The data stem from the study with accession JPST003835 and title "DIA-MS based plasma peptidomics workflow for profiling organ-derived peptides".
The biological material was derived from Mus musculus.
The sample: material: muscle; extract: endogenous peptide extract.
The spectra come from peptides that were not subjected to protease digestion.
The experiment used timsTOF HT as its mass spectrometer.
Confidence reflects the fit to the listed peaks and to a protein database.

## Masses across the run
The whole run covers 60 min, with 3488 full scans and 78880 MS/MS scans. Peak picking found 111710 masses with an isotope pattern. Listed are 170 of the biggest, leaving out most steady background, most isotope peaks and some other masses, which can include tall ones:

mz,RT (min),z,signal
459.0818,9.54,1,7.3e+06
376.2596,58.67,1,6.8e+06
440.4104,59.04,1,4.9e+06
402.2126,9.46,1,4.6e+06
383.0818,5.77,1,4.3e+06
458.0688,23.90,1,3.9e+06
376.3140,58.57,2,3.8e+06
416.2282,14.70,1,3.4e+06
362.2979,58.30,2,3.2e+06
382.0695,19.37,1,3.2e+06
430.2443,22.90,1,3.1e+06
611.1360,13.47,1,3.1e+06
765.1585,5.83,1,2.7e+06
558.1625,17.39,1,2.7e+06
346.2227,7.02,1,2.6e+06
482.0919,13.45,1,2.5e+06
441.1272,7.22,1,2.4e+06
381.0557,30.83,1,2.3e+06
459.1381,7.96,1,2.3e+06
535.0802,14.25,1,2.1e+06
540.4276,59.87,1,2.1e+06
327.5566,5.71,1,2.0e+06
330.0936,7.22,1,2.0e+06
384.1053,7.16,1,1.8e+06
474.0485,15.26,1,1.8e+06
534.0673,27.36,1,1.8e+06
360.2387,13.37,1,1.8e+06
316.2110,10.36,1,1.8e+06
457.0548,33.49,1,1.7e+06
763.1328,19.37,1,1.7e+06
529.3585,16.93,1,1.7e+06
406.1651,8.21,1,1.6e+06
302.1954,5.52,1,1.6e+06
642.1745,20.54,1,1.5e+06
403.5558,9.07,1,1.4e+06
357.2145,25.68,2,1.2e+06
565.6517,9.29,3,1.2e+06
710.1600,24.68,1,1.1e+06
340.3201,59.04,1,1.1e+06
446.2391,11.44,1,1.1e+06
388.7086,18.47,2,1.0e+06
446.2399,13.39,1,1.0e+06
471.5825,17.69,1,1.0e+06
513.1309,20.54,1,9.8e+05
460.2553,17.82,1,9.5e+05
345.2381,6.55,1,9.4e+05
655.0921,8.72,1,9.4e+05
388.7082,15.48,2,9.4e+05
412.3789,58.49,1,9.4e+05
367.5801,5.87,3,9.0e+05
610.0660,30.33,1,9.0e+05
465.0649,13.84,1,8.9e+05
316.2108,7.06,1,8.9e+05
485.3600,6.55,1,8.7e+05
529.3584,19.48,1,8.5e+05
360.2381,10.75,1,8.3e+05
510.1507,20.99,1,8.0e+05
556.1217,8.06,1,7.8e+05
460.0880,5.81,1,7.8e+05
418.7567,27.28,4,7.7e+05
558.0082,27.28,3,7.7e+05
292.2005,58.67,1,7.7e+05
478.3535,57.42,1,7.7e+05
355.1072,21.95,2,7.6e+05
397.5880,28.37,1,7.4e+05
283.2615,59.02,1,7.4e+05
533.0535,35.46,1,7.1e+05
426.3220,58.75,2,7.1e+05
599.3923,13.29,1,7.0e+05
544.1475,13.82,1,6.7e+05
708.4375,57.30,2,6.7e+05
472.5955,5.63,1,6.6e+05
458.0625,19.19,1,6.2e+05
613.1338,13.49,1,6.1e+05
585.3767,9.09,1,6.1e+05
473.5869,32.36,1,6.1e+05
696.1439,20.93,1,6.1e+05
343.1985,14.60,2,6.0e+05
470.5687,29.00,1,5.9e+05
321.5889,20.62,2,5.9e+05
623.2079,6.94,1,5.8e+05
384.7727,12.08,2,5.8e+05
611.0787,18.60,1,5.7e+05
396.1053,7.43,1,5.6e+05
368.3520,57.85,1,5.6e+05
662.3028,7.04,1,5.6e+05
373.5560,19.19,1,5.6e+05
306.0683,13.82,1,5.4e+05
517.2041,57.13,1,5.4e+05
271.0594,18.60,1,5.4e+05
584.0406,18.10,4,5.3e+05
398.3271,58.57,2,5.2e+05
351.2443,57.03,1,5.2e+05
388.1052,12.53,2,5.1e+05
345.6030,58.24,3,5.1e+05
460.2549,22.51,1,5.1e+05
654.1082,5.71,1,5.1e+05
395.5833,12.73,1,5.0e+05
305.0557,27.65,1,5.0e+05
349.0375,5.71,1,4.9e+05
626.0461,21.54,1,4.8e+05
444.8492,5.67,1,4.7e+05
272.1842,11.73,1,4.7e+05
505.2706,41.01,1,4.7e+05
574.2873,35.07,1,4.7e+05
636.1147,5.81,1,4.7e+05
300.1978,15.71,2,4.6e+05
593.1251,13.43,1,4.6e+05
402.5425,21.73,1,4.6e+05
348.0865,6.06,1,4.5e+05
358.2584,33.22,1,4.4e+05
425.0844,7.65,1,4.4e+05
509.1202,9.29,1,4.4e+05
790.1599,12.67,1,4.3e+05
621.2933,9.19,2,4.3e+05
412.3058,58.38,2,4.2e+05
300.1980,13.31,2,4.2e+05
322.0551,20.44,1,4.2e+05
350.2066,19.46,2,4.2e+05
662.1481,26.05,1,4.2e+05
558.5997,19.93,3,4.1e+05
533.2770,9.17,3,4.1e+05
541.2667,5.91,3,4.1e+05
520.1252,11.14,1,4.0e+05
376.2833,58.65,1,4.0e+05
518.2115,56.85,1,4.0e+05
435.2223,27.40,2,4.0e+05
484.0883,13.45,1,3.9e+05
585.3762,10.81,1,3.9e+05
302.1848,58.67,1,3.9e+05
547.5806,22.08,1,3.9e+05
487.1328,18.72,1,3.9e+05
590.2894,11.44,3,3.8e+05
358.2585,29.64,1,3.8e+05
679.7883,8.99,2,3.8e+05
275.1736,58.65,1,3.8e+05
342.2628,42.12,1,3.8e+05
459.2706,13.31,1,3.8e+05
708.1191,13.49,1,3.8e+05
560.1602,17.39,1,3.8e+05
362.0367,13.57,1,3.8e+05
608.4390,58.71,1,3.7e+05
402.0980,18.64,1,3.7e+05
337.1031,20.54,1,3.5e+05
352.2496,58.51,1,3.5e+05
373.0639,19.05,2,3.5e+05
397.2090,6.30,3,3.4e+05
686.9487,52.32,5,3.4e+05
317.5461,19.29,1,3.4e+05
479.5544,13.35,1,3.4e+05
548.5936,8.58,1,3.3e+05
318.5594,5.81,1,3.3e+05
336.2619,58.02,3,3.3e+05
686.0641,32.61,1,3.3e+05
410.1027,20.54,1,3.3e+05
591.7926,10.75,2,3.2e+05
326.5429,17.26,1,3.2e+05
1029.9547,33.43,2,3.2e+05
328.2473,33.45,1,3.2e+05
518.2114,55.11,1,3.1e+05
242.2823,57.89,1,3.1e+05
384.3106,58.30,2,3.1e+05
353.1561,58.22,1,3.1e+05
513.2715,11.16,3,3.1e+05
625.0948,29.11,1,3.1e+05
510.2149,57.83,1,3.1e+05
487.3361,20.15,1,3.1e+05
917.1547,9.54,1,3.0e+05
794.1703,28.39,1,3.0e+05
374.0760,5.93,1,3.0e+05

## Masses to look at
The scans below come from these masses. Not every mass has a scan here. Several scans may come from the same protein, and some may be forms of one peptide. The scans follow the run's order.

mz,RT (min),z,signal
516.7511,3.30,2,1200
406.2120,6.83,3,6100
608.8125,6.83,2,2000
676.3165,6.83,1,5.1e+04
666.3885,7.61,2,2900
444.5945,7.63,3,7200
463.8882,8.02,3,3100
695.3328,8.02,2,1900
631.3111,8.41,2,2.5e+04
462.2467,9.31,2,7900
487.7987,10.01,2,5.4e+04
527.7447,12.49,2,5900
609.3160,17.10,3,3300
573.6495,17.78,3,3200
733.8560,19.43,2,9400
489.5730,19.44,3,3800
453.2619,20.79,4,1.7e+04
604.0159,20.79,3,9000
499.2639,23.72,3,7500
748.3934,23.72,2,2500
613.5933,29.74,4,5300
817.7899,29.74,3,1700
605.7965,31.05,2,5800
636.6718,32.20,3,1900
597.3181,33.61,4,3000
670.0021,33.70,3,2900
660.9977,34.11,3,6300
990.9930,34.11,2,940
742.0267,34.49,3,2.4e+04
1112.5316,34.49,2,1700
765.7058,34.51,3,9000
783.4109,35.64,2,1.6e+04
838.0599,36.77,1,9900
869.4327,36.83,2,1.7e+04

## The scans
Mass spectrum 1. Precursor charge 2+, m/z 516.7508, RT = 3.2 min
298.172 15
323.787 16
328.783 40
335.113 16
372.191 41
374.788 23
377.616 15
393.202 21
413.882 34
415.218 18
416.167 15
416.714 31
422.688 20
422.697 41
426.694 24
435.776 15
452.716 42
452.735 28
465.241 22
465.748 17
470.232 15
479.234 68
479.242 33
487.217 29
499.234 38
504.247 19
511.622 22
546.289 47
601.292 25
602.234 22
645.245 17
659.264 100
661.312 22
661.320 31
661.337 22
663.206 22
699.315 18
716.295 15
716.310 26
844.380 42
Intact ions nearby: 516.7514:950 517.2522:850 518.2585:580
Peaks accounted for: [(659.264, "b7"), (479.234, "b10^2"), (546.289, "y6"), (452.716, "y9^2"), (844.380, "b9"), (422.697, "b9^2"), (372.191, "b4"), (487.217, "b5"), (661.312, "y7"), (470.232, "b10-18^2"), (716.295, "b8")]
Leading candidate: AGDKDGDGKIG (0.95)

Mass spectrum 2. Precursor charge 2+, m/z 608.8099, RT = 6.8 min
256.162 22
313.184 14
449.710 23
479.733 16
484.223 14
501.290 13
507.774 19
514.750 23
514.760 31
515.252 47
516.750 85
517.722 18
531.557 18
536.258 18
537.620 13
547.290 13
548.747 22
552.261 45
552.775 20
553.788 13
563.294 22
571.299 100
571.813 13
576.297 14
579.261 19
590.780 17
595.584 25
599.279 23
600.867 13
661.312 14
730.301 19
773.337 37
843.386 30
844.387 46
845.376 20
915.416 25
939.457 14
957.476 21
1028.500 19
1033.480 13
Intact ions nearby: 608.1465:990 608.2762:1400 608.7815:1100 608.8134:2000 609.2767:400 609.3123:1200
Compared with scan 1, this peptide measures about 184.12 Da heavier. Shared peaks include scan 1's y7. Shifted by that mass, divided by the ion's charge: that scan's b7 to 843.386 (b9 here), b9 to 1028.500 (b11 here), b9^2 to 514.750 (b11^2 here), b10^2 to 571.299 (b12^2 here).
Peaks accounted for: [(571.299, "b12^2"), (516.750, "y11^2"), (552.261, "y12^2"), (843.386, "b9"), (514.750, "b11^2"), (256.162, "b3"), (1028.500, "b11"), (661.312, "y7"), (313.184, "b4")]
Leading candidate: LAAGDKDGDGKIG (0.99)

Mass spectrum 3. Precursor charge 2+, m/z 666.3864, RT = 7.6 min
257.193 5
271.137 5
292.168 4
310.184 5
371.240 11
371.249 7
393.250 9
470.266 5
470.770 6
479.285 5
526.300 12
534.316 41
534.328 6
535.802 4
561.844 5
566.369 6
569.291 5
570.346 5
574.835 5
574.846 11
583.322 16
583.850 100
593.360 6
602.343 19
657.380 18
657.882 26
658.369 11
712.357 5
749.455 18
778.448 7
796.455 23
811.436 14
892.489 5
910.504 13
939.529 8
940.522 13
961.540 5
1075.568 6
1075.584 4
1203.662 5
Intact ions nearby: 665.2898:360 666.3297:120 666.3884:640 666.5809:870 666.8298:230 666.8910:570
Peaks accounted for: [(583.850, "b10^2"), (534.316, "b9^2"), (657.882, "parent-17^2"), (602.343, "y10^2"), (749.455, "y6"), (657.380, "parent-18^2"), (583.322, "b5"), (811.436, "b7"), (371.240, "b3"), (574.846, "b10-18^2"), (393.250, "y3"), (939.529, "b8"), (569.291, "int(PDEVK)"), (1203.662, "y10"), (961.540, "y8"), (470.266, "b8^2"), (257.193, "b2"), (712.357, "b6"), (1075.584, "y9"), (292.168, "b5^2")]
Leading candidate: KKNPDEVKKVF (0.99)

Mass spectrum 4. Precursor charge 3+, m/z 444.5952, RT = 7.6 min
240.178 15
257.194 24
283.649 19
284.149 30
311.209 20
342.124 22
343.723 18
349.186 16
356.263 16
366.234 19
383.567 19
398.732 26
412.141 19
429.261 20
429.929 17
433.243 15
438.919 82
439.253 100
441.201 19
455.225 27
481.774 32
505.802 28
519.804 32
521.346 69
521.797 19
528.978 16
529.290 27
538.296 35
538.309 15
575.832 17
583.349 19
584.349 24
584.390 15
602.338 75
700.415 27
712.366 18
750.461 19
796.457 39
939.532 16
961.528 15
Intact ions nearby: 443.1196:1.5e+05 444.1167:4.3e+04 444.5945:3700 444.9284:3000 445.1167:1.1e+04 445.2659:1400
The same neutral mass as scan 3, at another charge and at about the same time. The peaks in common include scan 3's b2, b6, b8, y8 and y10^2.
Peaks accounted for: [(439.253, "parent-17^3 isotope"), (438.919, "parent-17^3"), (602.338, "y10^2"), (521.346, "y4"), (538.296, "y9^2"), (455.225, "int(KNPD)"), (529.290, "y9-18^2"), (257.194, "b2"), (283.649, "b5-17^2"), (441.201, "int(PDEV)"), (712.366, "b6"), (939.532, "b8"), (961.528, "y8")]
Leading candidate: KKNPDEVKKVF (0.99)

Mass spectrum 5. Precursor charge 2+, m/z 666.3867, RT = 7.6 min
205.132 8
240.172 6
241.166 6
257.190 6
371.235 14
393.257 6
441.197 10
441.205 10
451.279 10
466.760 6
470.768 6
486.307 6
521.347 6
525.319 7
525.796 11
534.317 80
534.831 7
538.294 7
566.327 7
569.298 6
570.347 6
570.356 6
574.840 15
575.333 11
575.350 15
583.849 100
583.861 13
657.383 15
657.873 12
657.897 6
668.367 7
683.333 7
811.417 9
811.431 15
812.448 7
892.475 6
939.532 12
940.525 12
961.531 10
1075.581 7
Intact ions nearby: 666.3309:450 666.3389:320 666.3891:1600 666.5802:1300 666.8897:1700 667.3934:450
Same precursor as scan 3 and at about the same time. The peaks in common include scan 3's b3, b7, b8, b9^2, b10^2, y3, y8 and y9.
Peaks accounted for: [(583.849, "b10^2"), (534.317, "b9^2"), (574.840, "b10-18^2"), (657.383, "parent-18^2"), (811.431, "b7"), (371.235, "b3"), (657.873, "parent-17^2"), (939.532, "b8"), (575.333, "b10-17^2"), (525.796, "b9-17^2"), (441.197, "int(PDEV)"), (961.531, "y8"), (1075.581, "y9"), (538.294, "y9^2"), (240.172, "b2-17"), (393.257, "y3"), (569.298, "int(PDEVK)"), (521.347, "y4")]
Leading candidate: KKNPDEVKKVF (0.99)

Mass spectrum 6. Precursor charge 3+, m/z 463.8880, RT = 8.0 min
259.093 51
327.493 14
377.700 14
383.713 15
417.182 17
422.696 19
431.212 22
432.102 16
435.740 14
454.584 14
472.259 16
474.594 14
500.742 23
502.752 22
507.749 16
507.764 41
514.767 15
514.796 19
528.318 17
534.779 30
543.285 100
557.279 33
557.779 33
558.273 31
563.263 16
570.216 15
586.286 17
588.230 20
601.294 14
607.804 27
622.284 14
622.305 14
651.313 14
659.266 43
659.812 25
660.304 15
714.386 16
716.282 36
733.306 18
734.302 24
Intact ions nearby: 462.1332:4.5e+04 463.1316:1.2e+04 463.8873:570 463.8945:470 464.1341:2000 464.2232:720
Relative to scan 1, this peptide measures about 357.16 Da heavier. The peaks in common include that scan's b7, b8 and b9^2.
Peaks accounted for: [(259.093, "y2-18"), (659.266, "b7"), (716.282, "b8"), (557.779, "b12^2 isotope"), (557.279, "b12^2"), (659.812, "y13^2"), (422.696, "b9^2"), (507.749, "b11^2")]
Leading candidate: AGDKDGDGKIGVEE (0.90)

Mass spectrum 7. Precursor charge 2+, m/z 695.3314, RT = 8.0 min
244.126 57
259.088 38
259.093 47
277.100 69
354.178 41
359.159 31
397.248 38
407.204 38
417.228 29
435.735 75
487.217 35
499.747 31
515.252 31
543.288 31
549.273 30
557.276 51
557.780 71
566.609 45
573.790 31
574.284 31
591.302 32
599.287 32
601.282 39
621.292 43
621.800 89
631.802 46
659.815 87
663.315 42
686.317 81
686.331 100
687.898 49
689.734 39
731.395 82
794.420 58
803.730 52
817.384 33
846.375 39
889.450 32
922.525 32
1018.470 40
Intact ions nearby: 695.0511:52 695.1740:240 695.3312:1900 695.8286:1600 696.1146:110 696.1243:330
Peaks accounted for: [(621.800, "b13^2"), (659.815, "y13^2"), (731.395, "y7"), (686.317, "parent-18^2"), (277.100, "y2"), (557.276, "b12^2"), (259.093, "y2-18"), (354.178, "b4-18"), (1018.470, "y10"), (487.217, "b5"), (359.159, "int(DKD)"), (573.790, "y11^2")]
Leading candidate: AGDKDGDGKIGVEE (0.99)

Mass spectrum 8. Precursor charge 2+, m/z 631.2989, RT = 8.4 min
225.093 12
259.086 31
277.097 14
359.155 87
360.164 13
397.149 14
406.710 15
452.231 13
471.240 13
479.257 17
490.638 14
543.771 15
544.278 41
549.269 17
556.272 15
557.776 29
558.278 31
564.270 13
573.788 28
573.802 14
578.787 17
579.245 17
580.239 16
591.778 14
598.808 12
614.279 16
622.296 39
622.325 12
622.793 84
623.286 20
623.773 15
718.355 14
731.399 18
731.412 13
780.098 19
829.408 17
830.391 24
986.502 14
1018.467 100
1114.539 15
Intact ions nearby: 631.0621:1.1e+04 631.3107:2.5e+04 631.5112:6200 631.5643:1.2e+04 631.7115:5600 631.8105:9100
Relative to scan 7, this peptide measures about 128.07 Da lighter. Recurring here: that scan's y7, y10 and y11^2. Moved by the same mass, divided by the ion's charge: scan 7's b5 to 359.155 (b3 here), b13^2 to 557.776 (b11^2 here).
Peaks accounted for: [(1018.467, "y10"), (359.155, "b3"), (622.793, "parent-17^2"), (622.296, "parent-18^2"), (558.278, "b11^2 isotope"), (557.776, "b11^2"), (573.788, "y11^2"), (731.399, "y7"), (549.269, "b11-17^2"), (829.408, "b8"), (1114.539, "b11"), (452.231, "y9^2")]
Leading candidate: DKDGDGKIGVEE (0.99)

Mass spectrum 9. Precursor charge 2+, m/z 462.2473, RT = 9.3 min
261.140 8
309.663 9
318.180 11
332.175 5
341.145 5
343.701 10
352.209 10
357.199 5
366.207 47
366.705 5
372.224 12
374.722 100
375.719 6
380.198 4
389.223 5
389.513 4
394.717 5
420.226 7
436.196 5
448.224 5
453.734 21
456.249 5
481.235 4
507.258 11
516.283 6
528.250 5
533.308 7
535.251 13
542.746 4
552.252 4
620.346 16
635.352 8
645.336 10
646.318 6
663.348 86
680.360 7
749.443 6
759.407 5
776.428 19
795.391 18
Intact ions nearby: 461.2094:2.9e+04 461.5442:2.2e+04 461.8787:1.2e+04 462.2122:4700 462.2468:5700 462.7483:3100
Peaks accounted for: [(663.348, "b6"), (453.734, "parent-17^2"), (776.428, "b7"), (795.391, "y7"), (372.224, "b3"), (318.180, "int(GFI)"), (645.336, "b6-18"), (261.140, "y2"), (635.352, "a6"), (420.226, "int(KSGF)"), (680.360, "y6"), (646.318, "b6-17"), (516.283, "b5"), (759.407, "b7-17"), (332.175, "b6^2"), (380.198, "b7-17^2")]
Leading candidate: KDKSGFIE (0.99)

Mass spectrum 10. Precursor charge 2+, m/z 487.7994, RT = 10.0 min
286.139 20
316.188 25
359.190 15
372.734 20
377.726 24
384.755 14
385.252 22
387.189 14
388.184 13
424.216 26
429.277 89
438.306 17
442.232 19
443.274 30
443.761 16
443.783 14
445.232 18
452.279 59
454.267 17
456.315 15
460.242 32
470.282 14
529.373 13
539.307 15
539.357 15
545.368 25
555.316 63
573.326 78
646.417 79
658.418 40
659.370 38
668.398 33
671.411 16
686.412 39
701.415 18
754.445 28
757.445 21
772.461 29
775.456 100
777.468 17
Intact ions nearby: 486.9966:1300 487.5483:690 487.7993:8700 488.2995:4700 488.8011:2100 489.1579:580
Peaks accounted for: [(775.456, "y7"), (646.417, "y6"), (452.279, "y8^2"), (659.370, "b6"), (460.242, "int(ETKT)"), (443.274, "b8^2"), (772.461, "b7"), (754.445, "b7-18"), (545.368, "y5"), (377.726, "b7-18^2"), (757.445, "y7-18"), (443.761, "y8-17^2"), (456.315, "int(KTLL)"), (359.190, "int(KET)")]
Leading candidate: AKETKTLLA (0.99)

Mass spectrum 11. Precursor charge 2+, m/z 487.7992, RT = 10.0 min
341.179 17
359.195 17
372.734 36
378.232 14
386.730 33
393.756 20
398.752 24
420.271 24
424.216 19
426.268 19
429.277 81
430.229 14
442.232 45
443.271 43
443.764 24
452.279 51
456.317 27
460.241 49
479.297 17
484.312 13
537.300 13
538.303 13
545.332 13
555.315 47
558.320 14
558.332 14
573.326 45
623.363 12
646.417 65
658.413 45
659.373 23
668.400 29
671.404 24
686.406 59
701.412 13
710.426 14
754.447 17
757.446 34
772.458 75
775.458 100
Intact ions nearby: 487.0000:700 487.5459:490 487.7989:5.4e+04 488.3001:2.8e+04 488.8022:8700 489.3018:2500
The same precursor as scan 10 and at about the same time. The peaks in common include that scan's b6, b7, b8^2, y6, y7 and y8^2.
Peaks accounted for: [(775.458, "y7"), (772.458, "b7"), (646.417, "y6"), (452.279, "y8^2"), (460.241, "int(ETKT)"), (443.271, "b8^2"), (757.446, "y7-18"), (386.730, "b7^2"), (456.317, "int(KTLL)"), (443.764, "y8-17^2"), (659.373, "b6"), (359.195, "int(KET)"), (754.447, "b7-18"), (341.179, "int(KET-18)"), (558.320, "b5"), (430.229, "b4")]
Leading candidate: AKETKTLLA (0.99)

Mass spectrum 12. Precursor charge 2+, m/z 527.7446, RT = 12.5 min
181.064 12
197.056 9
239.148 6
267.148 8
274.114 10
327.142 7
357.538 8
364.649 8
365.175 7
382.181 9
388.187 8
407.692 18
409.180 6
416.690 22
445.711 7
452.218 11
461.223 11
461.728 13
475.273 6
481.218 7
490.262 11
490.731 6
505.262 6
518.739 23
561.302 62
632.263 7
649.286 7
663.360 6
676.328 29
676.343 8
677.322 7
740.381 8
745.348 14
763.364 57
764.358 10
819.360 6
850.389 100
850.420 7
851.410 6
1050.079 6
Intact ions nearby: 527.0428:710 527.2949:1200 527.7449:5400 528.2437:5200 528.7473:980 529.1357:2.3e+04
Peaks accounted for: [(850.389, "y8"), (561.302, "y5"), (763.364, "y7"), (676.328, "y6"), (518.739, "parent-18^2"), (416.690, "y8-18^2"), (745.348, "y7-18"), (490.262, "y4"), (274.114, "b3-18"), (382.181, "y7^2")]
Leading candidate: GFSSDARDLS (0.98)

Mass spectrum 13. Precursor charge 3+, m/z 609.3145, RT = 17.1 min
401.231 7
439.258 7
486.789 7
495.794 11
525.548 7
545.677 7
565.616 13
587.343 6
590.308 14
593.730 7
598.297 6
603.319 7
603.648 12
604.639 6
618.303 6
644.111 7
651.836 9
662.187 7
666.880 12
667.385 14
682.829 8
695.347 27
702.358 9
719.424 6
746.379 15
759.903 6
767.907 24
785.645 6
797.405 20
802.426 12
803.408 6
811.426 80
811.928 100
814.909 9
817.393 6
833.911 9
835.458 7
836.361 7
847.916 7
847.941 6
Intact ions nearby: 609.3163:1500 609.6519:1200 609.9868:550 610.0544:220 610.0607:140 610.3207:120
Peaks accounted for: [(811.928, "y15^2 isotope"), (811.426, "y15^2"), (767.907, "y14^2"), (797.405, "b15^2"), (590.308, "y16^3"), (667.385, "y12^2 isotope"), (666.880, "y12^2"), (603.648, "parent-17^3"), (802.426, "y15-18^2"), (495.794, "y9^2"), (682.829, "b13^2"), (847.916, "b16^2"), (836.361, "b8"), (439.258, "y8^2"), (603.319, "parent-18^3"), (486.789, "y9-18^2"), (618.303, "b12^2"), (719.424, "y6")]
Leading candidate: GFSSDARDLSAKETKTL (0.99)

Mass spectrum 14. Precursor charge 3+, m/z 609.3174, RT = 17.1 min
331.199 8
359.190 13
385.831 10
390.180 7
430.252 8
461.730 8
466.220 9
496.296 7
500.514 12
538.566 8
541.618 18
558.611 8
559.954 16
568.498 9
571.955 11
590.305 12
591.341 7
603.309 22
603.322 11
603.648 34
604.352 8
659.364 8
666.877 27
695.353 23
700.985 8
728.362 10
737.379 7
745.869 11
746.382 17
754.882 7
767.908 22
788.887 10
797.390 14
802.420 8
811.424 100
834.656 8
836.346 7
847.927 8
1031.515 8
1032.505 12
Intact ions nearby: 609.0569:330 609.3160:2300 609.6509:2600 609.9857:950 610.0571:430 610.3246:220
Same precursor as scan 13 and at about the same time. The peaks in common include that scan's b8, b15^2, b16^2, y12^2, y14^2, y15^2 and y16^3.
Peaks accounted for: [(811.424, "y15^2"), (603.648, "parent-17^3"), (666.877, "y12^2"), (603.309, "parent-18^3"), (767.908, "y14^2"), (797.390, "b15^2"), (590.305, "y16^3"), (788.887, "b15-17^2"), (466.220, "b9-18^2"), (331.199, "int(TKT)"), (847.927, "b16^2"), (802.420, "y15-18^2"), (430.252, "y8-18^2"), (591.341, "y5"), (836.346, "b8")]
Leading candidate: GFSSDARDLSAKETKTL (0.90)

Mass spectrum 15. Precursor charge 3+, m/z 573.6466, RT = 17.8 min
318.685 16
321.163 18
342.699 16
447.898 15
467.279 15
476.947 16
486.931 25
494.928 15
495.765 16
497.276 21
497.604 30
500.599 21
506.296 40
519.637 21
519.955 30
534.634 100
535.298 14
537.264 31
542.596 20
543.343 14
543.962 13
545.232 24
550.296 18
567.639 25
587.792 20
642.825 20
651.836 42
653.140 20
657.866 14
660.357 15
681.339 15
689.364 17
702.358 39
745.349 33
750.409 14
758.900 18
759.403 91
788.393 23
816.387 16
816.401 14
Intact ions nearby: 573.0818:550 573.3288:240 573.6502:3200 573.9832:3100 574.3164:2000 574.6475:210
Peaks accounted for: [(651.836, "b12^2"), (506.296, "y14^3"), (702.358, "b13^2"), (745.349, "b7"), (537.264, "b10^2"), (567.639, "parent-18^3"), (545.232, "b5"), (788.393, "a8"), (642.825, "b12-18^2"), (587.792, "b11^2"), (758.900, "b14^2"), (816.387, "b8")]
Leading candidate: SDARDLSAKETKTLLA (0.99)

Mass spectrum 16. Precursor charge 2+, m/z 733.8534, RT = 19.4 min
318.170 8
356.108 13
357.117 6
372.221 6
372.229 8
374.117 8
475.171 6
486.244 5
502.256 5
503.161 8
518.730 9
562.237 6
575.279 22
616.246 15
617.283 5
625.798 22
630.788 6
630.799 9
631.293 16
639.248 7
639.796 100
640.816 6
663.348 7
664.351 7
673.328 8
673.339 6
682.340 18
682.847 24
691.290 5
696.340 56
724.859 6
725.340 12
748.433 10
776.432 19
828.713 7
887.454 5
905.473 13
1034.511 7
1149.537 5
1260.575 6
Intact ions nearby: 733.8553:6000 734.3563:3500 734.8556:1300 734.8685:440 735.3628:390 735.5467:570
Against scan 9, the neutral mass is about 543.21 Da heavier. The peaks in common include that scan's b3, b6 and b7.
Peaks accounted for: [(639.796, "b11^2"), (696.340, "b12^2"), (575.279, "b10^2"), (776.432, "b7"), (631.293, "b11-17^2"), (356.108, "int(EED-18)"), (905.473, "b8"), (725.340, "parent-17^2"), (748.433, "a7"), (503.161, "int(EEDE)"), (318.170, "y3"), (374.117, "int(EED)"), (1034.511, "b9"), (663.348, "b6"), (724.859, "parent-18^2"), (1260.575, "b11-18"), (562.237, "y5"), (630.788, "b11-18^2"), (372.221, "b3"), (1149.537, "b10"), (691.290, "y6"), (887.454, "b8-18")]
Leading candidate: KDKSGFIEEDELG (0.99)

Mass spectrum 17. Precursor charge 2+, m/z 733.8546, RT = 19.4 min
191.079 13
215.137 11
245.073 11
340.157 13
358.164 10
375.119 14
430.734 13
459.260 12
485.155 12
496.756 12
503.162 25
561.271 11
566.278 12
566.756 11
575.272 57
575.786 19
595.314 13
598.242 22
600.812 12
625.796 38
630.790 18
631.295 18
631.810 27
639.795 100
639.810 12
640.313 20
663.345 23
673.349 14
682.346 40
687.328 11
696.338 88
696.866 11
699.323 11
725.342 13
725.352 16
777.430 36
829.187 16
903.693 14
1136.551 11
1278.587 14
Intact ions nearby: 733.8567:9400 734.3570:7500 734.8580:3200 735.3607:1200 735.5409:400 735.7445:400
The same precursor as scan 16 and at about the same time. The peaks in common include scan 16's b6, b10^2, b11^2 and b12^2.
Peaks accounted for: [(639.795, "b11^2"), (696.338, "b12^2"), (575.272, "b10^2"), (503.162, "int(EEDE)"), (663.345, "b6"), (631.295, "b11-18^2 isotope"), (630.790, "b11-18^2"), (1278.587, "b11"), (725.342, "parent-17^2"), (459.260, "b4"), (687.328, "b12-18^2"), (566.756, "b10-17^2")]
Leading candidate: KDKSGFIEEDELG (0.90)

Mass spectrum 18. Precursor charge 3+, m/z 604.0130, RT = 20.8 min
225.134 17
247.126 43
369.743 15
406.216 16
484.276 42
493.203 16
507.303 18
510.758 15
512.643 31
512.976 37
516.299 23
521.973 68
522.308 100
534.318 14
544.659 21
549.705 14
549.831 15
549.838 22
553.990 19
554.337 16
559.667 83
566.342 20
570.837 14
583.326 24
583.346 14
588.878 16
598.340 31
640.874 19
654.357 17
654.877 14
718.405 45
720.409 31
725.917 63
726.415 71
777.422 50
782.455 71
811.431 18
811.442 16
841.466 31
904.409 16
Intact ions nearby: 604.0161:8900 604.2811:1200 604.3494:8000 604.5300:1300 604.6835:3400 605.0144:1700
Compared with scan 5, the neutral mass is about 478.26 Da heavier. Recurring here: that scan's b7 and b9^2. Moved by the same mass, divided by the ion's charge: that scan's y9^2 to 777.422 (y13^2 here).
Peaks accounted for: [(782.455, "b13^2"), (726.415, "b12^2 isotope"), (725.917, "b12^2"), (777.422, "y13^2"), (247.126, "y2"), (841.466, "y14^2"), (720.409, "y12^2"), (598.340, "parent-17^3"), (583.326, "b5"), (549.838, "y9^2"), (811.431, "b7"), (406.216, "b7^2"), (534.318, "b9^2")]
Leading candidate: KKNPDEVKKVFHILD (0.99)

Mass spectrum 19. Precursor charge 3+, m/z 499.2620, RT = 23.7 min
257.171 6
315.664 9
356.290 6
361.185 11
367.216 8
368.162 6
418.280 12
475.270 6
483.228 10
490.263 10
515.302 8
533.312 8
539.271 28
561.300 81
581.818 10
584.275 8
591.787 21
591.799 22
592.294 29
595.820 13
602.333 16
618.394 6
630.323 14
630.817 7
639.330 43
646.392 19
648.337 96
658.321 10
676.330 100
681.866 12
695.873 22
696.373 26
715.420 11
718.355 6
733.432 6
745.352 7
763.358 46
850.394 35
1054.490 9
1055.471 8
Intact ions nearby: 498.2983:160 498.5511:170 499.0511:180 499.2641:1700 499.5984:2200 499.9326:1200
Compared with scan 12, this peptide measures about 441.29 Da heavier. Recurring here: scan 12's y4, y5, y6, y7 and y8.
Peaks accounted for: [(676.330, "y6"), (648.337, "y12^2"), (561.300, "y5"), (763.358, "y7"), (639.330, "b12^2"), (850.394, "y8"), (592.294, "y11^2 isotope"), (696.373, "y13-17^2"), (695.873, "b13^2"), (591.787, "y11^2"), (646.392, "b6"), (630.323, "b12-18^2"), (715.420, "b7-18"), (490.263, "y4"), (658.321, "y6-18"), (581.818, "b11^2"), (1054.490, "y10"), (367.216, "b7^2"), (630.817, "b12-17^2"), (745.352, "y7-18"), (733.432, "b7")]
Leading candidate: SILKGFSSDARDLS (0.99)

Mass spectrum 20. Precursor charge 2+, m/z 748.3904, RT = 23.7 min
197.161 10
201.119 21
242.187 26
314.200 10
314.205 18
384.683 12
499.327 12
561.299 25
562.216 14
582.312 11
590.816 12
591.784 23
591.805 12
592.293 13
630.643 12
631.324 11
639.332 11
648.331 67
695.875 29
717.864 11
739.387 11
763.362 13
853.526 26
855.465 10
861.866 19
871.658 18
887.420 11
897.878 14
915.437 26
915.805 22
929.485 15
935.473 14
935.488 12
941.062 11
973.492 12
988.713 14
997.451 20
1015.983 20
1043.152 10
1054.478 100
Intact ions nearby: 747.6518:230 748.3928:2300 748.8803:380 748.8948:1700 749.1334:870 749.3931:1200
The same neutral mass as scan 19, at another charge and at about the same time. Shared peaks include that scan's b12^2, b13^2, y5, y7, y10, y11^2 and y12^2.
Peaks accounted for: [(1054.478, "y10"), (648.331, "y12^2"), (695.875, "b13^2"), (242.187, "int(LK)"), (561.299, "y5"), (591.784, "y11^2"), (997.451, "y9"), (314.205, "b3"), (763.362, "y7"), (499.327, "b5"), (935.488, "b9"), (639.332, "b12^2"), (739.387, "parent-18^2")]
Leading candidate: SILKGFSSDARDLS (0.99)

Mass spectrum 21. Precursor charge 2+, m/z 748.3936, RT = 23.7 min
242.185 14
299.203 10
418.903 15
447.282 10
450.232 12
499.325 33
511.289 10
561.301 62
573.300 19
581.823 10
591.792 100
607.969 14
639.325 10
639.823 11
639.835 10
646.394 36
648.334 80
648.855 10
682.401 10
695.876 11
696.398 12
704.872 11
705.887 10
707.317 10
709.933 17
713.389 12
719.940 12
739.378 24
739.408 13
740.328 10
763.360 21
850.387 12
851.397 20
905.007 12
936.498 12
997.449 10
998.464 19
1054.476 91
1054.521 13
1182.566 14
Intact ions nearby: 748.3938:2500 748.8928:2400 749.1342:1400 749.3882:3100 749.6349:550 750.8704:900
The same precursor as scan 20 and at about the same time. Shared peaks include that scan's b12^2, b13^2, y5, y7, y9, y10, y11^2 and y12^2.
Peaks accounted for: [(591.792, "y11^2"), (1054.476, "y10"), (648.334, "y12^2"), (561.301, "y5"), (646.394, "b6"), (499.325, "b5"), (739.378, "parent-18^2"), (763.360, "y7"), (573.300, "b11-17^2"), (1182.566, "y11"), (242.185, "int(LK)"), (850.387, "y8"), (639.823, "y12-17^2"), (704.872, "y13^2"), (695.876, "b13^2"), (639.325, "b12^2"), (581.823, "b11^2"), (997.449, "y9")]
Leading candidate: SILKGFSSDARDLS (0.99)

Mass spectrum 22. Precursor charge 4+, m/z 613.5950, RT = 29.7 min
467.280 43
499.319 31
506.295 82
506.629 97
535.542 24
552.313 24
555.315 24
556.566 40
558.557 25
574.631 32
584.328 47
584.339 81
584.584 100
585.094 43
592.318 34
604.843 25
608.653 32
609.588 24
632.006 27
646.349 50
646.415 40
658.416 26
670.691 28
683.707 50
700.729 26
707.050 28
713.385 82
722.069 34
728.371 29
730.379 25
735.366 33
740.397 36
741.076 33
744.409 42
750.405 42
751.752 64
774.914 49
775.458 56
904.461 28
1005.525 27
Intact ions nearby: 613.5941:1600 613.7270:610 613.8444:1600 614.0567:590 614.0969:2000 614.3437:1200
Peaks accounted for: [(506.629, "y14^3 isotope"), (506.295, "y14^3"), (713.385, "y20^3"), (775.458, "y7"), (774.914, "b15^2"), (750.405, "b21^3"), (646.415, "y6"), (499.319, "b5"), (670.691, "y19^3"), (1005.525, "y19^2"), (730.379, "b14-18^2")]
Leading candidate: SILKGFSSDARDLSAKETKTLLA (0.90)

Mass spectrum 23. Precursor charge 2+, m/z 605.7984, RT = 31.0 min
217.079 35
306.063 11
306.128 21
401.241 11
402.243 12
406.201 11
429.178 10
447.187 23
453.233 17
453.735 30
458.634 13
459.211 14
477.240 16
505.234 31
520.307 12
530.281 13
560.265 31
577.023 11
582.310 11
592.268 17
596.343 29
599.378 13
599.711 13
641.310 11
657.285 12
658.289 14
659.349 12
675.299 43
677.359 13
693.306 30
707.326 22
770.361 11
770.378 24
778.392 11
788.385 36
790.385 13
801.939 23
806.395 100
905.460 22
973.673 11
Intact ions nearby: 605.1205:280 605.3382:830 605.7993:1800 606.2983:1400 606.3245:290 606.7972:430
Peaks accounted for: [(806.395, "b7"), (675.299, "b6-18"), (788.385, "b7-18"), (217.079, "y2-18"), (505.234, "b4"), (693.306, "b6"), (905.460, "b8"), (306.128, "y3"), (592.268, "b5"), (401.241, "int(STLV)")]
Leading candidate: VEEFSTLVAES (0.99)

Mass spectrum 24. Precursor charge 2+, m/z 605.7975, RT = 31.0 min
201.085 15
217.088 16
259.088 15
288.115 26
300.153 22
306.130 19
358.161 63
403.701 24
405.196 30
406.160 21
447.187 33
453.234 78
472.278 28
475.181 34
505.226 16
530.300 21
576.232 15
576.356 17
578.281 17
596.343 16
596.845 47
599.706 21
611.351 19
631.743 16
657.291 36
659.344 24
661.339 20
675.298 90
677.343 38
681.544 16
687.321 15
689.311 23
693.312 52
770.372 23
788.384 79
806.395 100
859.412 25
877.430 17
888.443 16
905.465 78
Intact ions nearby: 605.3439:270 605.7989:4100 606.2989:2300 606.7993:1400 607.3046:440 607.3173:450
The same precursor as scan 23 and at about the same time. Recurring here: scan 23's b4, b6, b7, b8 and y3.
Peaks accounted for: [(806.395, "b7"), (675.298, "b6-18"), (788.384, "b7-18"), (905.465, "b8"), (358.161, "b3"), (693.312, "b6"), (405.196, "y4"), (288.115, "y3-18"), (406.160, "int(EEF)"), (306.130, "y3"), (505.226, "b4"), (201.085, "int(AE)")]
Leading candidate: VEEFSTLVAES (0.99)

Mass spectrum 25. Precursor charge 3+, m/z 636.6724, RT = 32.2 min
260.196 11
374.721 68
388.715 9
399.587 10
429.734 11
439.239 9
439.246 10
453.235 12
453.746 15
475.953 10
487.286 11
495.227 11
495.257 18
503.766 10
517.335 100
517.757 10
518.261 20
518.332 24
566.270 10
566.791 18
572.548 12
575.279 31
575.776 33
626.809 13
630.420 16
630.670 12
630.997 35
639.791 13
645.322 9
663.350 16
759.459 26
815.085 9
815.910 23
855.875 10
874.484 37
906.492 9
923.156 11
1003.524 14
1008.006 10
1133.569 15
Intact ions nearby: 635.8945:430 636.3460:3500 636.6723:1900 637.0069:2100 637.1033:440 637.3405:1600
Compared with scan 17, the neutral mass is about 441.30 Da heavier. Shared peaks include scan 17's b6, b10^2 and b11^2.
Peaks accounted for: [(517.335, "y5"), (874.484, "y8"), (630.997, "parent-17^3"), (575.776, "b10^2 isotope"), (575.279, "b10^2"), (759.459, "y7"), (815.910, "b15-18^2"), (566.791, "y10^2"), (663.350, "b6"), (630.420, "y6"), (1003.524, "y9"), (639.791, "b11^2"), (453.235, "b8^2"), (630.670, "parent-18^3"), (260.196, "y2"), (566.270, "b10-18^2"), (517.757, "b9^2"), (388.715, "b7^2")]
Leading candidate: KDKSGFIEEDELGSILK (0.99)

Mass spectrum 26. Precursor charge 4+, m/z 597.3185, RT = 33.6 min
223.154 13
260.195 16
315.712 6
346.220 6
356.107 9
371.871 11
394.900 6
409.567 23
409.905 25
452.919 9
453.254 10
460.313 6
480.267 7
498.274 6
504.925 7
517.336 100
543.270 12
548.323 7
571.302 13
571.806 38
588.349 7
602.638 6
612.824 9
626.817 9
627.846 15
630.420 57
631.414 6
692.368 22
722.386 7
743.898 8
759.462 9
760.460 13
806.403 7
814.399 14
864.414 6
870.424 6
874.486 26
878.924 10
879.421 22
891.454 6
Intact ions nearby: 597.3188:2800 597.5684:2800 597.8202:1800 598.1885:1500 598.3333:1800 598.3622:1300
Compared with scan 25, the neutral mass is about 478.25 Da heavier. The peaks in common include that scan's y2, y5, y6, y7 and y8. Moved by the same mass, divided by the ion's charge: scan 25's b7^2 to 627.846 (b11^2 here), b8^2 to 692.368 (b12^2 here), b10^2 to 814.399 (b14^2 here), b11^2 to 878.924 (b15^2 here).
Peaks accounted for: [(517.336, "y5"), (630.420, "y6"), (874.486, "y8"), (692.368, "b12^2"), (879.421, "b15^2 isotope"), (260.195, "y2"), (627.846, "b11^2"), (814.399, "b14^2"), (571.302, "b10^2"), (223.154, "a2"), (543.270, "b14^3"), (878.924, "b15^2"), (759.462, "y7"), (722.386, "b6"), (504.925, "b13^3"), (346.220, "b3-18"), (460.313, "y4"), (315.712, "y6^2")]
Leading candidate: HILDKDKSGFIEEDELGSILK (0.99)

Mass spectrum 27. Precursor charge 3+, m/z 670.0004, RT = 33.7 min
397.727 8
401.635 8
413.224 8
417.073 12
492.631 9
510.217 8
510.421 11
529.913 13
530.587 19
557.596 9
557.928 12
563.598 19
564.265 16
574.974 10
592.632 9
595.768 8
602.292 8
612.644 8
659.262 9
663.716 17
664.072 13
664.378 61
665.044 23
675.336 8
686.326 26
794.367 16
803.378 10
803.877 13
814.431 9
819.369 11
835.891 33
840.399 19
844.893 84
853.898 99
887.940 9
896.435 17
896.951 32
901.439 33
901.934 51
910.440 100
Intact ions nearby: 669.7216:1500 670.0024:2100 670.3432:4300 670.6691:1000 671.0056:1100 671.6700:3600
Peaks accounted for: [(910.440, "b18^2"), (853.898, "b17^2"), (844.893, "b17-18^2"), (901.934, "b18-17^2"), (901.439, "b18-18^2"), (686.326, "b14^2"), (794.367, "b16-18^2"), (803.877, "b16^2 isotope"), (803.378, "b16^2"), (659.262, "b7")]
Leading candidate: AGDKDGDGKIGVEEFSTLVA (0.90)

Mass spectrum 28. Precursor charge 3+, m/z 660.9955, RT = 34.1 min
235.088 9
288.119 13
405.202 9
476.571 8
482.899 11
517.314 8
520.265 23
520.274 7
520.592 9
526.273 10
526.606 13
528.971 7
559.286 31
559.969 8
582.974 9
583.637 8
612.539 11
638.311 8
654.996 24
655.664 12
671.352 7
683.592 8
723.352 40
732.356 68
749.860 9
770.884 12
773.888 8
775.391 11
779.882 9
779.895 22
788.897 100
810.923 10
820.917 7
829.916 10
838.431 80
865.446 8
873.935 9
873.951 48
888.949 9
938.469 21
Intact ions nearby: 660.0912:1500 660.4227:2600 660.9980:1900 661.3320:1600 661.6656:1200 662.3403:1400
Peaks accounted for: [(788.897, "b15^2"), (838.431, "b16^2"), (732.356, "b14^2"), (873.951, "b17^2"), (723.352, "b14-18^2"), (654.996, "parent-18^3"), (779.895, "b15-18^2"), (938.469, "b18^2"), (288.119, "y3-18"), (829.916, "b16-17^2"), (405.202, "y4"), (865.446, "b17-17^2"), (638.311, "b12^2")]
Leading candidate: KDGDGKIGVEEFSTLVAES (0.90)

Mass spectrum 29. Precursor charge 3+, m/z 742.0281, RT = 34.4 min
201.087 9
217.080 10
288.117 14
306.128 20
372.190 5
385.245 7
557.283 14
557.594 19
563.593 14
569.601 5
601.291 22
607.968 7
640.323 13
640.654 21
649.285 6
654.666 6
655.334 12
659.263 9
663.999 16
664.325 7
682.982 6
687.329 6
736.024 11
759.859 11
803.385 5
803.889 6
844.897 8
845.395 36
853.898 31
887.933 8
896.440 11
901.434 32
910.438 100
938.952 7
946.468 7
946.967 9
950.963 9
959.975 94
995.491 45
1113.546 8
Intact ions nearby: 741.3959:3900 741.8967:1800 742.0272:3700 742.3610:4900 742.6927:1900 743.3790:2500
Relative to scan 27, the neutral mass is about 216.08 Da heavier. Recurring here: scan 27's b7, b16^2, b17^2 and b18^2.
Peaks accounted for: [(910.438, "b18^2"), (959.975, "b19^2"), (995.491, "b20^2"), (845.395, "b17-17^2"), (901.434, "b18-18^2"), (853.898, "b17^2"), (306.128, "y3"), (557.283, "b12^2"), (288.117, "y3-18"), (736.024, "parent-18^3"), (759.859, "b15^2"), (217.080, "y2-18"), (201.087, "int(AE)"), (659.263, "b7"), (950.963, "b19-18^2"), (1113.546, "b12"), (844.897, "b17-18^2"), (385.245, "int(TLVA)"), (803.889, "b16^2 isotope"), (372.190, "b4"), (803.385, "b16^2")]
Leading candidate: AGDKDGDGKIGVEEFSTLVAES (0.90)

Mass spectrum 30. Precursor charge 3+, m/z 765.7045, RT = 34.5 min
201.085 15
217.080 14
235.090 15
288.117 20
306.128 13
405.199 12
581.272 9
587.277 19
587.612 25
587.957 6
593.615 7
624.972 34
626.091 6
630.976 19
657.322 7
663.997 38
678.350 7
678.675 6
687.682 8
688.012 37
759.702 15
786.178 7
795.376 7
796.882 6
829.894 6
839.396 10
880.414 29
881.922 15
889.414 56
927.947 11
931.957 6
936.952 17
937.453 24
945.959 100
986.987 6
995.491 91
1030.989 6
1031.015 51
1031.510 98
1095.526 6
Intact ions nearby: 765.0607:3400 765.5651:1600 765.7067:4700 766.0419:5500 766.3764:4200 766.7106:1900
Compared with scan 29, the neutral mass is about 71.03 Da heavier. Recurring here: that scan's y3. Moved by the same mass, divided by the ion's charge: that scan's b15^2 to 795.376 (b16^2 here), b17^2 to 889.414 (b18^2 here), b18^2 to 945.959 (b19^2 here), b19^2 to 995.491 (b20^2 here), b20^2 to 1031.015 (b21^2 here).
Peaks accounted for: [(945.959, "b19^2"), (1031.510, "b21^2 isotope"), (995.491, "b20^2"), (889.414, "b18^2"), (1031.015, "b21^2"), (880.414, "b18-18^2"), (937.453, "b19-17^2"), (288.117, "y3-18"), (936.952, "b19-18^2"), (759.702, "parent-18^3"), (201.085, "int(AE)"), (235.090, "y2"), (217.080, "y2-18"), (306.128, "y3"), (405.199, "y4"), (657.322, "b14^2"), (795.376, "b16^2"), (829.894, "b17-18^2"), (1095.526, "b22^2"), (986.987, "b20-17^2")]
Leading candidate: AAGDKDGDGKIGVEEFSTLVAES (0.90)

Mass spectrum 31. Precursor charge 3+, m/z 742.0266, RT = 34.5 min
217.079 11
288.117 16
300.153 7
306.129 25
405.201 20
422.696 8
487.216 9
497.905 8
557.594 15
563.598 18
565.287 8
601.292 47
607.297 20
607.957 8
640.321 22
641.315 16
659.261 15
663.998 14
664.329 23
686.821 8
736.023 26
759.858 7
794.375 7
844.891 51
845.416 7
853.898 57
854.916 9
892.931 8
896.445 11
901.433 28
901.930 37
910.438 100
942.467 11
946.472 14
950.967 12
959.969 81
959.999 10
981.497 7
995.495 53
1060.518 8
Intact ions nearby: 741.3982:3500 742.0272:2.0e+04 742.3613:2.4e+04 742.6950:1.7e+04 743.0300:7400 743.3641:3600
The same precursor as scan 29 and at about the same time. The peaks in common include scan 29's b7, b15^2, b17^2, b18^2, b19^2, b20^2 and y3.
Peaks accounted for: [(910.438, "b18^2"), (959.969, "b19^2"), (853.898, "b17^2"), (995.495, "b20^2"), (844.891, "b17-18^2"), (901.930, "b18-17^2"), (901.433, "b18-18^2"), (736.023, "parent-18^3"), (306.129, "y3"), (405.201, "y4"), (288.117, "y3-18"), (659.261, "b7"), (950.967, "b19-18^2"), (217.079, "y2-18"), (487.216, "b5"), (422.696, "b9^2"), (759.858, "b15^2"), (300.153, "int(VAE)"), (794.375, "b16-18^2")]
Leading candidate: AGDKDGDGKIGVEEFSTLVAES (0.90)

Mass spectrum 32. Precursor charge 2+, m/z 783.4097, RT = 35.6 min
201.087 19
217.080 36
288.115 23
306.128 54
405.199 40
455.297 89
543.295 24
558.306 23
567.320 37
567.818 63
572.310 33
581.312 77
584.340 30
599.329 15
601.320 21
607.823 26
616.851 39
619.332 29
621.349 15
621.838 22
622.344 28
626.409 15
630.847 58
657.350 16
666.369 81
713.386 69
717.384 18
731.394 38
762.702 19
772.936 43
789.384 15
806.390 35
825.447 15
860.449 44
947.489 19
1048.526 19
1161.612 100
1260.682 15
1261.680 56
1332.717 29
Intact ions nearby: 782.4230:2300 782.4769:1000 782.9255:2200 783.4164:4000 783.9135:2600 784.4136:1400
Against scan 23, the neutral mass is about 355.22 Da heavier. Shared peaks include that scan's y3. Shifted by that mass: that scan's b4 to 860.449 (b8 here), b5 to 947.489 (b9 here), b6 to 1048.526 (b10 here), b7 to 1161.612 (b11 here), b8 to 1260.682 (b12 here).
Peaks accounted for: [(1161.612, "b11"), (455.297, "b5"), (666.369, "b13^2"), (581.312, "b11^2"), (713.386, "b7"), (630.847, "b12^2"), (306.128, "y3"), (860.449, "b8"), (405.199, "y4"), (567.320, "b6-17"), (217.080, "y2-18"), (572.310, "b11-18^2"), (584.340, "b6"), (619.332, "y6"), (622.344, "b12-17^2"), (288.115, "y3-18"), (621.838, "b12-18^2"), (601.320, "y6-18"), (1048.526, "b10"), (201.087, "int(AE)"), (947.489, "b9"), (657.350, "b13-18^2"), (1260.682, "b12")]
Leading candidate: GKIGVEEFSTLVAES (0.99)

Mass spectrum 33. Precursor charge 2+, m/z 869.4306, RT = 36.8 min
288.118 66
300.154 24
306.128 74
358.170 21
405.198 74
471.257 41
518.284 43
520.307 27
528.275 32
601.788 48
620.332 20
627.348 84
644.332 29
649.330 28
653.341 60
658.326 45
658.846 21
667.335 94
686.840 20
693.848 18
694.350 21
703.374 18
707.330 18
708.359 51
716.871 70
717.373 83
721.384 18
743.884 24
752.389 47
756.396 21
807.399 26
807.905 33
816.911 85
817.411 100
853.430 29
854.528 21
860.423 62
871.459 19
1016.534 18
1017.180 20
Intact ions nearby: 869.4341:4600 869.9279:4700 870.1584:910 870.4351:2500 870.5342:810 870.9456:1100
Compared with scan 32, this peptide measures about 172.04 Da heavier. Shared peaks include that scan's y3 and y4. Moved by the same mass, divided by the ion's charge: scan 32's b5 to 627.348 (b7 here), b6 to 756.396 (b8 here), b11^2 to 667.335 (b13^2 here), b12^2 to 716.871 (b14^2 here), b13^2 to 752.389 (b15^2 here).
Peaks accounted for: [(817.411, "b16^2 isotope"), (667.335, "b13^2"), (816.911, "b16^2"), (627.348, "b7"), (717.373, "b14^2 isotope"), (306.128, "y3"), (405.198, "y4"), (716.871, "b14^2"), (288.118, "y3-18"), (860.423, "parent-18^2"), (708.359, "b14-17^2"), (601.788, "b12-18^2"), (752.389, "b15^2"), (658.326, "b13-18^2"), (518.284, "y5"), (471.257, "b5"), (807.905, "b16-18^2"), (528.275, "b6"), (853.430, "y8"), (743.884, "b15-17^2"), (300.154, "int(VAE)"), (358.170, "b4"), (756.396, "b8")]
Leading candidate: GDGKIGVEEFSTLVAES (0.99)

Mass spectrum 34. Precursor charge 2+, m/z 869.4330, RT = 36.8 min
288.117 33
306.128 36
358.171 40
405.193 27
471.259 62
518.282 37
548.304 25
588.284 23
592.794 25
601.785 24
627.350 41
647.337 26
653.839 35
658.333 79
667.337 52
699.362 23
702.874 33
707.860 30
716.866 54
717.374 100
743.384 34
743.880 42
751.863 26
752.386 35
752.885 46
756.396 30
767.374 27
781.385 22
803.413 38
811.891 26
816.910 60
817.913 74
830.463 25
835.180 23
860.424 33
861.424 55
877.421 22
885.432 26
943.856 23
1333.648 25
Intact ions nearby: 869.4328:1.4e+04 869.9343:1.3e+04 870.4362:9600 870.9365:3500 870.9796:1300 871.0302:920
Same precursor as scan 33 and at about the same time. Recurring here: that scan's b8, b13^2, b14^2, b15^2, b16^2, y3, y4 and y5.
Peaks accounted for: [(658.333, "b13-18^2"), (471.259, "b5"), (816.910, "b16^2"), (716.866, "b14^2"), (667.337, "b13^2"), (752.885, "b15^2 isotope"), (743.880, "b15-17^2"), (627.350, "b7"), (358.171, "b4"), (518.282, "y5"), (306.128, "y3"), (752.386, "b15^2"), (743.384, "b15-18^2"), (860.424, "parent-18^2"), (288.117, "y3-18"), (756.396, "b8"), (707.860, "b14-18^2"), (405.193, "y4"), (885.432, "b9"), (1333.648, "b13"), (601.785, "b12-18^2")]
Leading candidate: GDGKIGVEEFSTLVAES (0.99)

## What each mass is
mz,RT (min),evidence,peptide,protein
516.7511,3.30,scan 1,AGDKDGDGKIG,Pvalb
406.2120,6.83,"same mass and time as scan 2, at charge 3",LAAGDKDGDGKIG,Pvalb
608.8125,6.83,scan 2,LAAGDKDGDGKIG,Pvalb
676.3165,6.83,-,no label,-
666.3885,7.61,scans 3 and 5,KKNPDEVKKVF,Pvalb
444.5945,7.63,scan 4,KKNPDEVKKVF,Pvalb
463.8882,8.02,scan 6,AGDKDGDGKIGVEE,Pvalb
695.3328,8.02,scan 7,AGDKDGDGKIGVEE,Pvalb
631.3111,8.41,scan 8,DKDGDGKIGVEE,Pvalb
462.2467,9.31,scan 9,KDKSGFIE,Pvalb
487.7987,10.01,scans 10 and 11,AKETKTLLA,Pvalb
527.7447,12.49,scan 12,GFSSDARDLS,Pvalb
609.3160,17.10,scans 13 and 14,GFSSDARDLSAKETKTL,Pvalb
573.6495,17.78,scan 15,SDARDLSAKETKTLLA,Pvalb
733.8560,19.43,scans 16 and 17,KDKSGFIEEDELG,Pvalb
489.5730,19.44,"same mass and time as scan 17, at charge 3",KDKSGFIEEDELG,Pvalb
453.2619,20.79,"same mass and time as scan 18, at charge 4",KKNPDEVKKVFHILD,Pvalb
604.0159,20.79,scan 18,KKNPDEVKKVFHILD,Pvalb
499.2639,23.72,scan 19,SILKGFSSDARDLS,Pvalb
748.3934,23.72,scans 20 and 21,SILKGFSSDARDLS,Pvalb
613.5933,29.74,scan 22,SILKGFSSDARDLSAKETKTLLA,Pvalb
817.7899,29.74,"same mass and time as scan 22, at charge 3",SILKGFSSDARDLSAKETKTLLA,Pvalb
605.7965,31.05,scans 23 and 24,VEEFSTLVAES,Pvalb
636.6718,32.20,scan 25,KDKSGFIEEDELGSILK,Pvalb
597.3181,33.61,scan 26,HILDKDKSGFIEEDELGSILK,Pvalb
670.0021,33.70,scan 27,AGDKDGDGKIGVEEFSTLVA,Pvalb
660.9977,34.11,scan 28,KDGDGKIGVEEFSTLVAES,Pvalb
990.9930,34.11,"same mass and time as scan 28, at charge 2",KDGDGKIGVEEFSTLVAES,Pvalb
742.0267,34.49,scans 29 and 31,AGDKDGDGKIGVEEFSTLVAES,Pvalb
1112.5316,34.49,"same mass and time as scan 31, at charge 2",AGDKDGDGKIGVEEFSTLVAES,Pvalb
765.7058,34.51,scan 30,AAGDKDGDGKIGVEEFSTLVAES,Pvalb
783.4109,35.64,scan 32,GKIGVEEFSTLVAES,Pvalb
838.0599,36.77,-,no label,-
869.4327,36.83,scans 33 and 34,GDGKIGVEEFSTLVAES,Pvalb

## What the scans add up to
- Scans 1, 2, 3, 4, 5, 6, 7, 8, 9, 10, 11, 12, 13, 14, 15, 16, 17, 18, 19, 20, 21, 22, 23, 24, 25, 26, 27, 28, 29, 30, 31, 32, 33 and 34: 23 peptides of Parvalbumin alpha (Pvalb, P32848). These scans cover residues 38-110 of its 110 residues.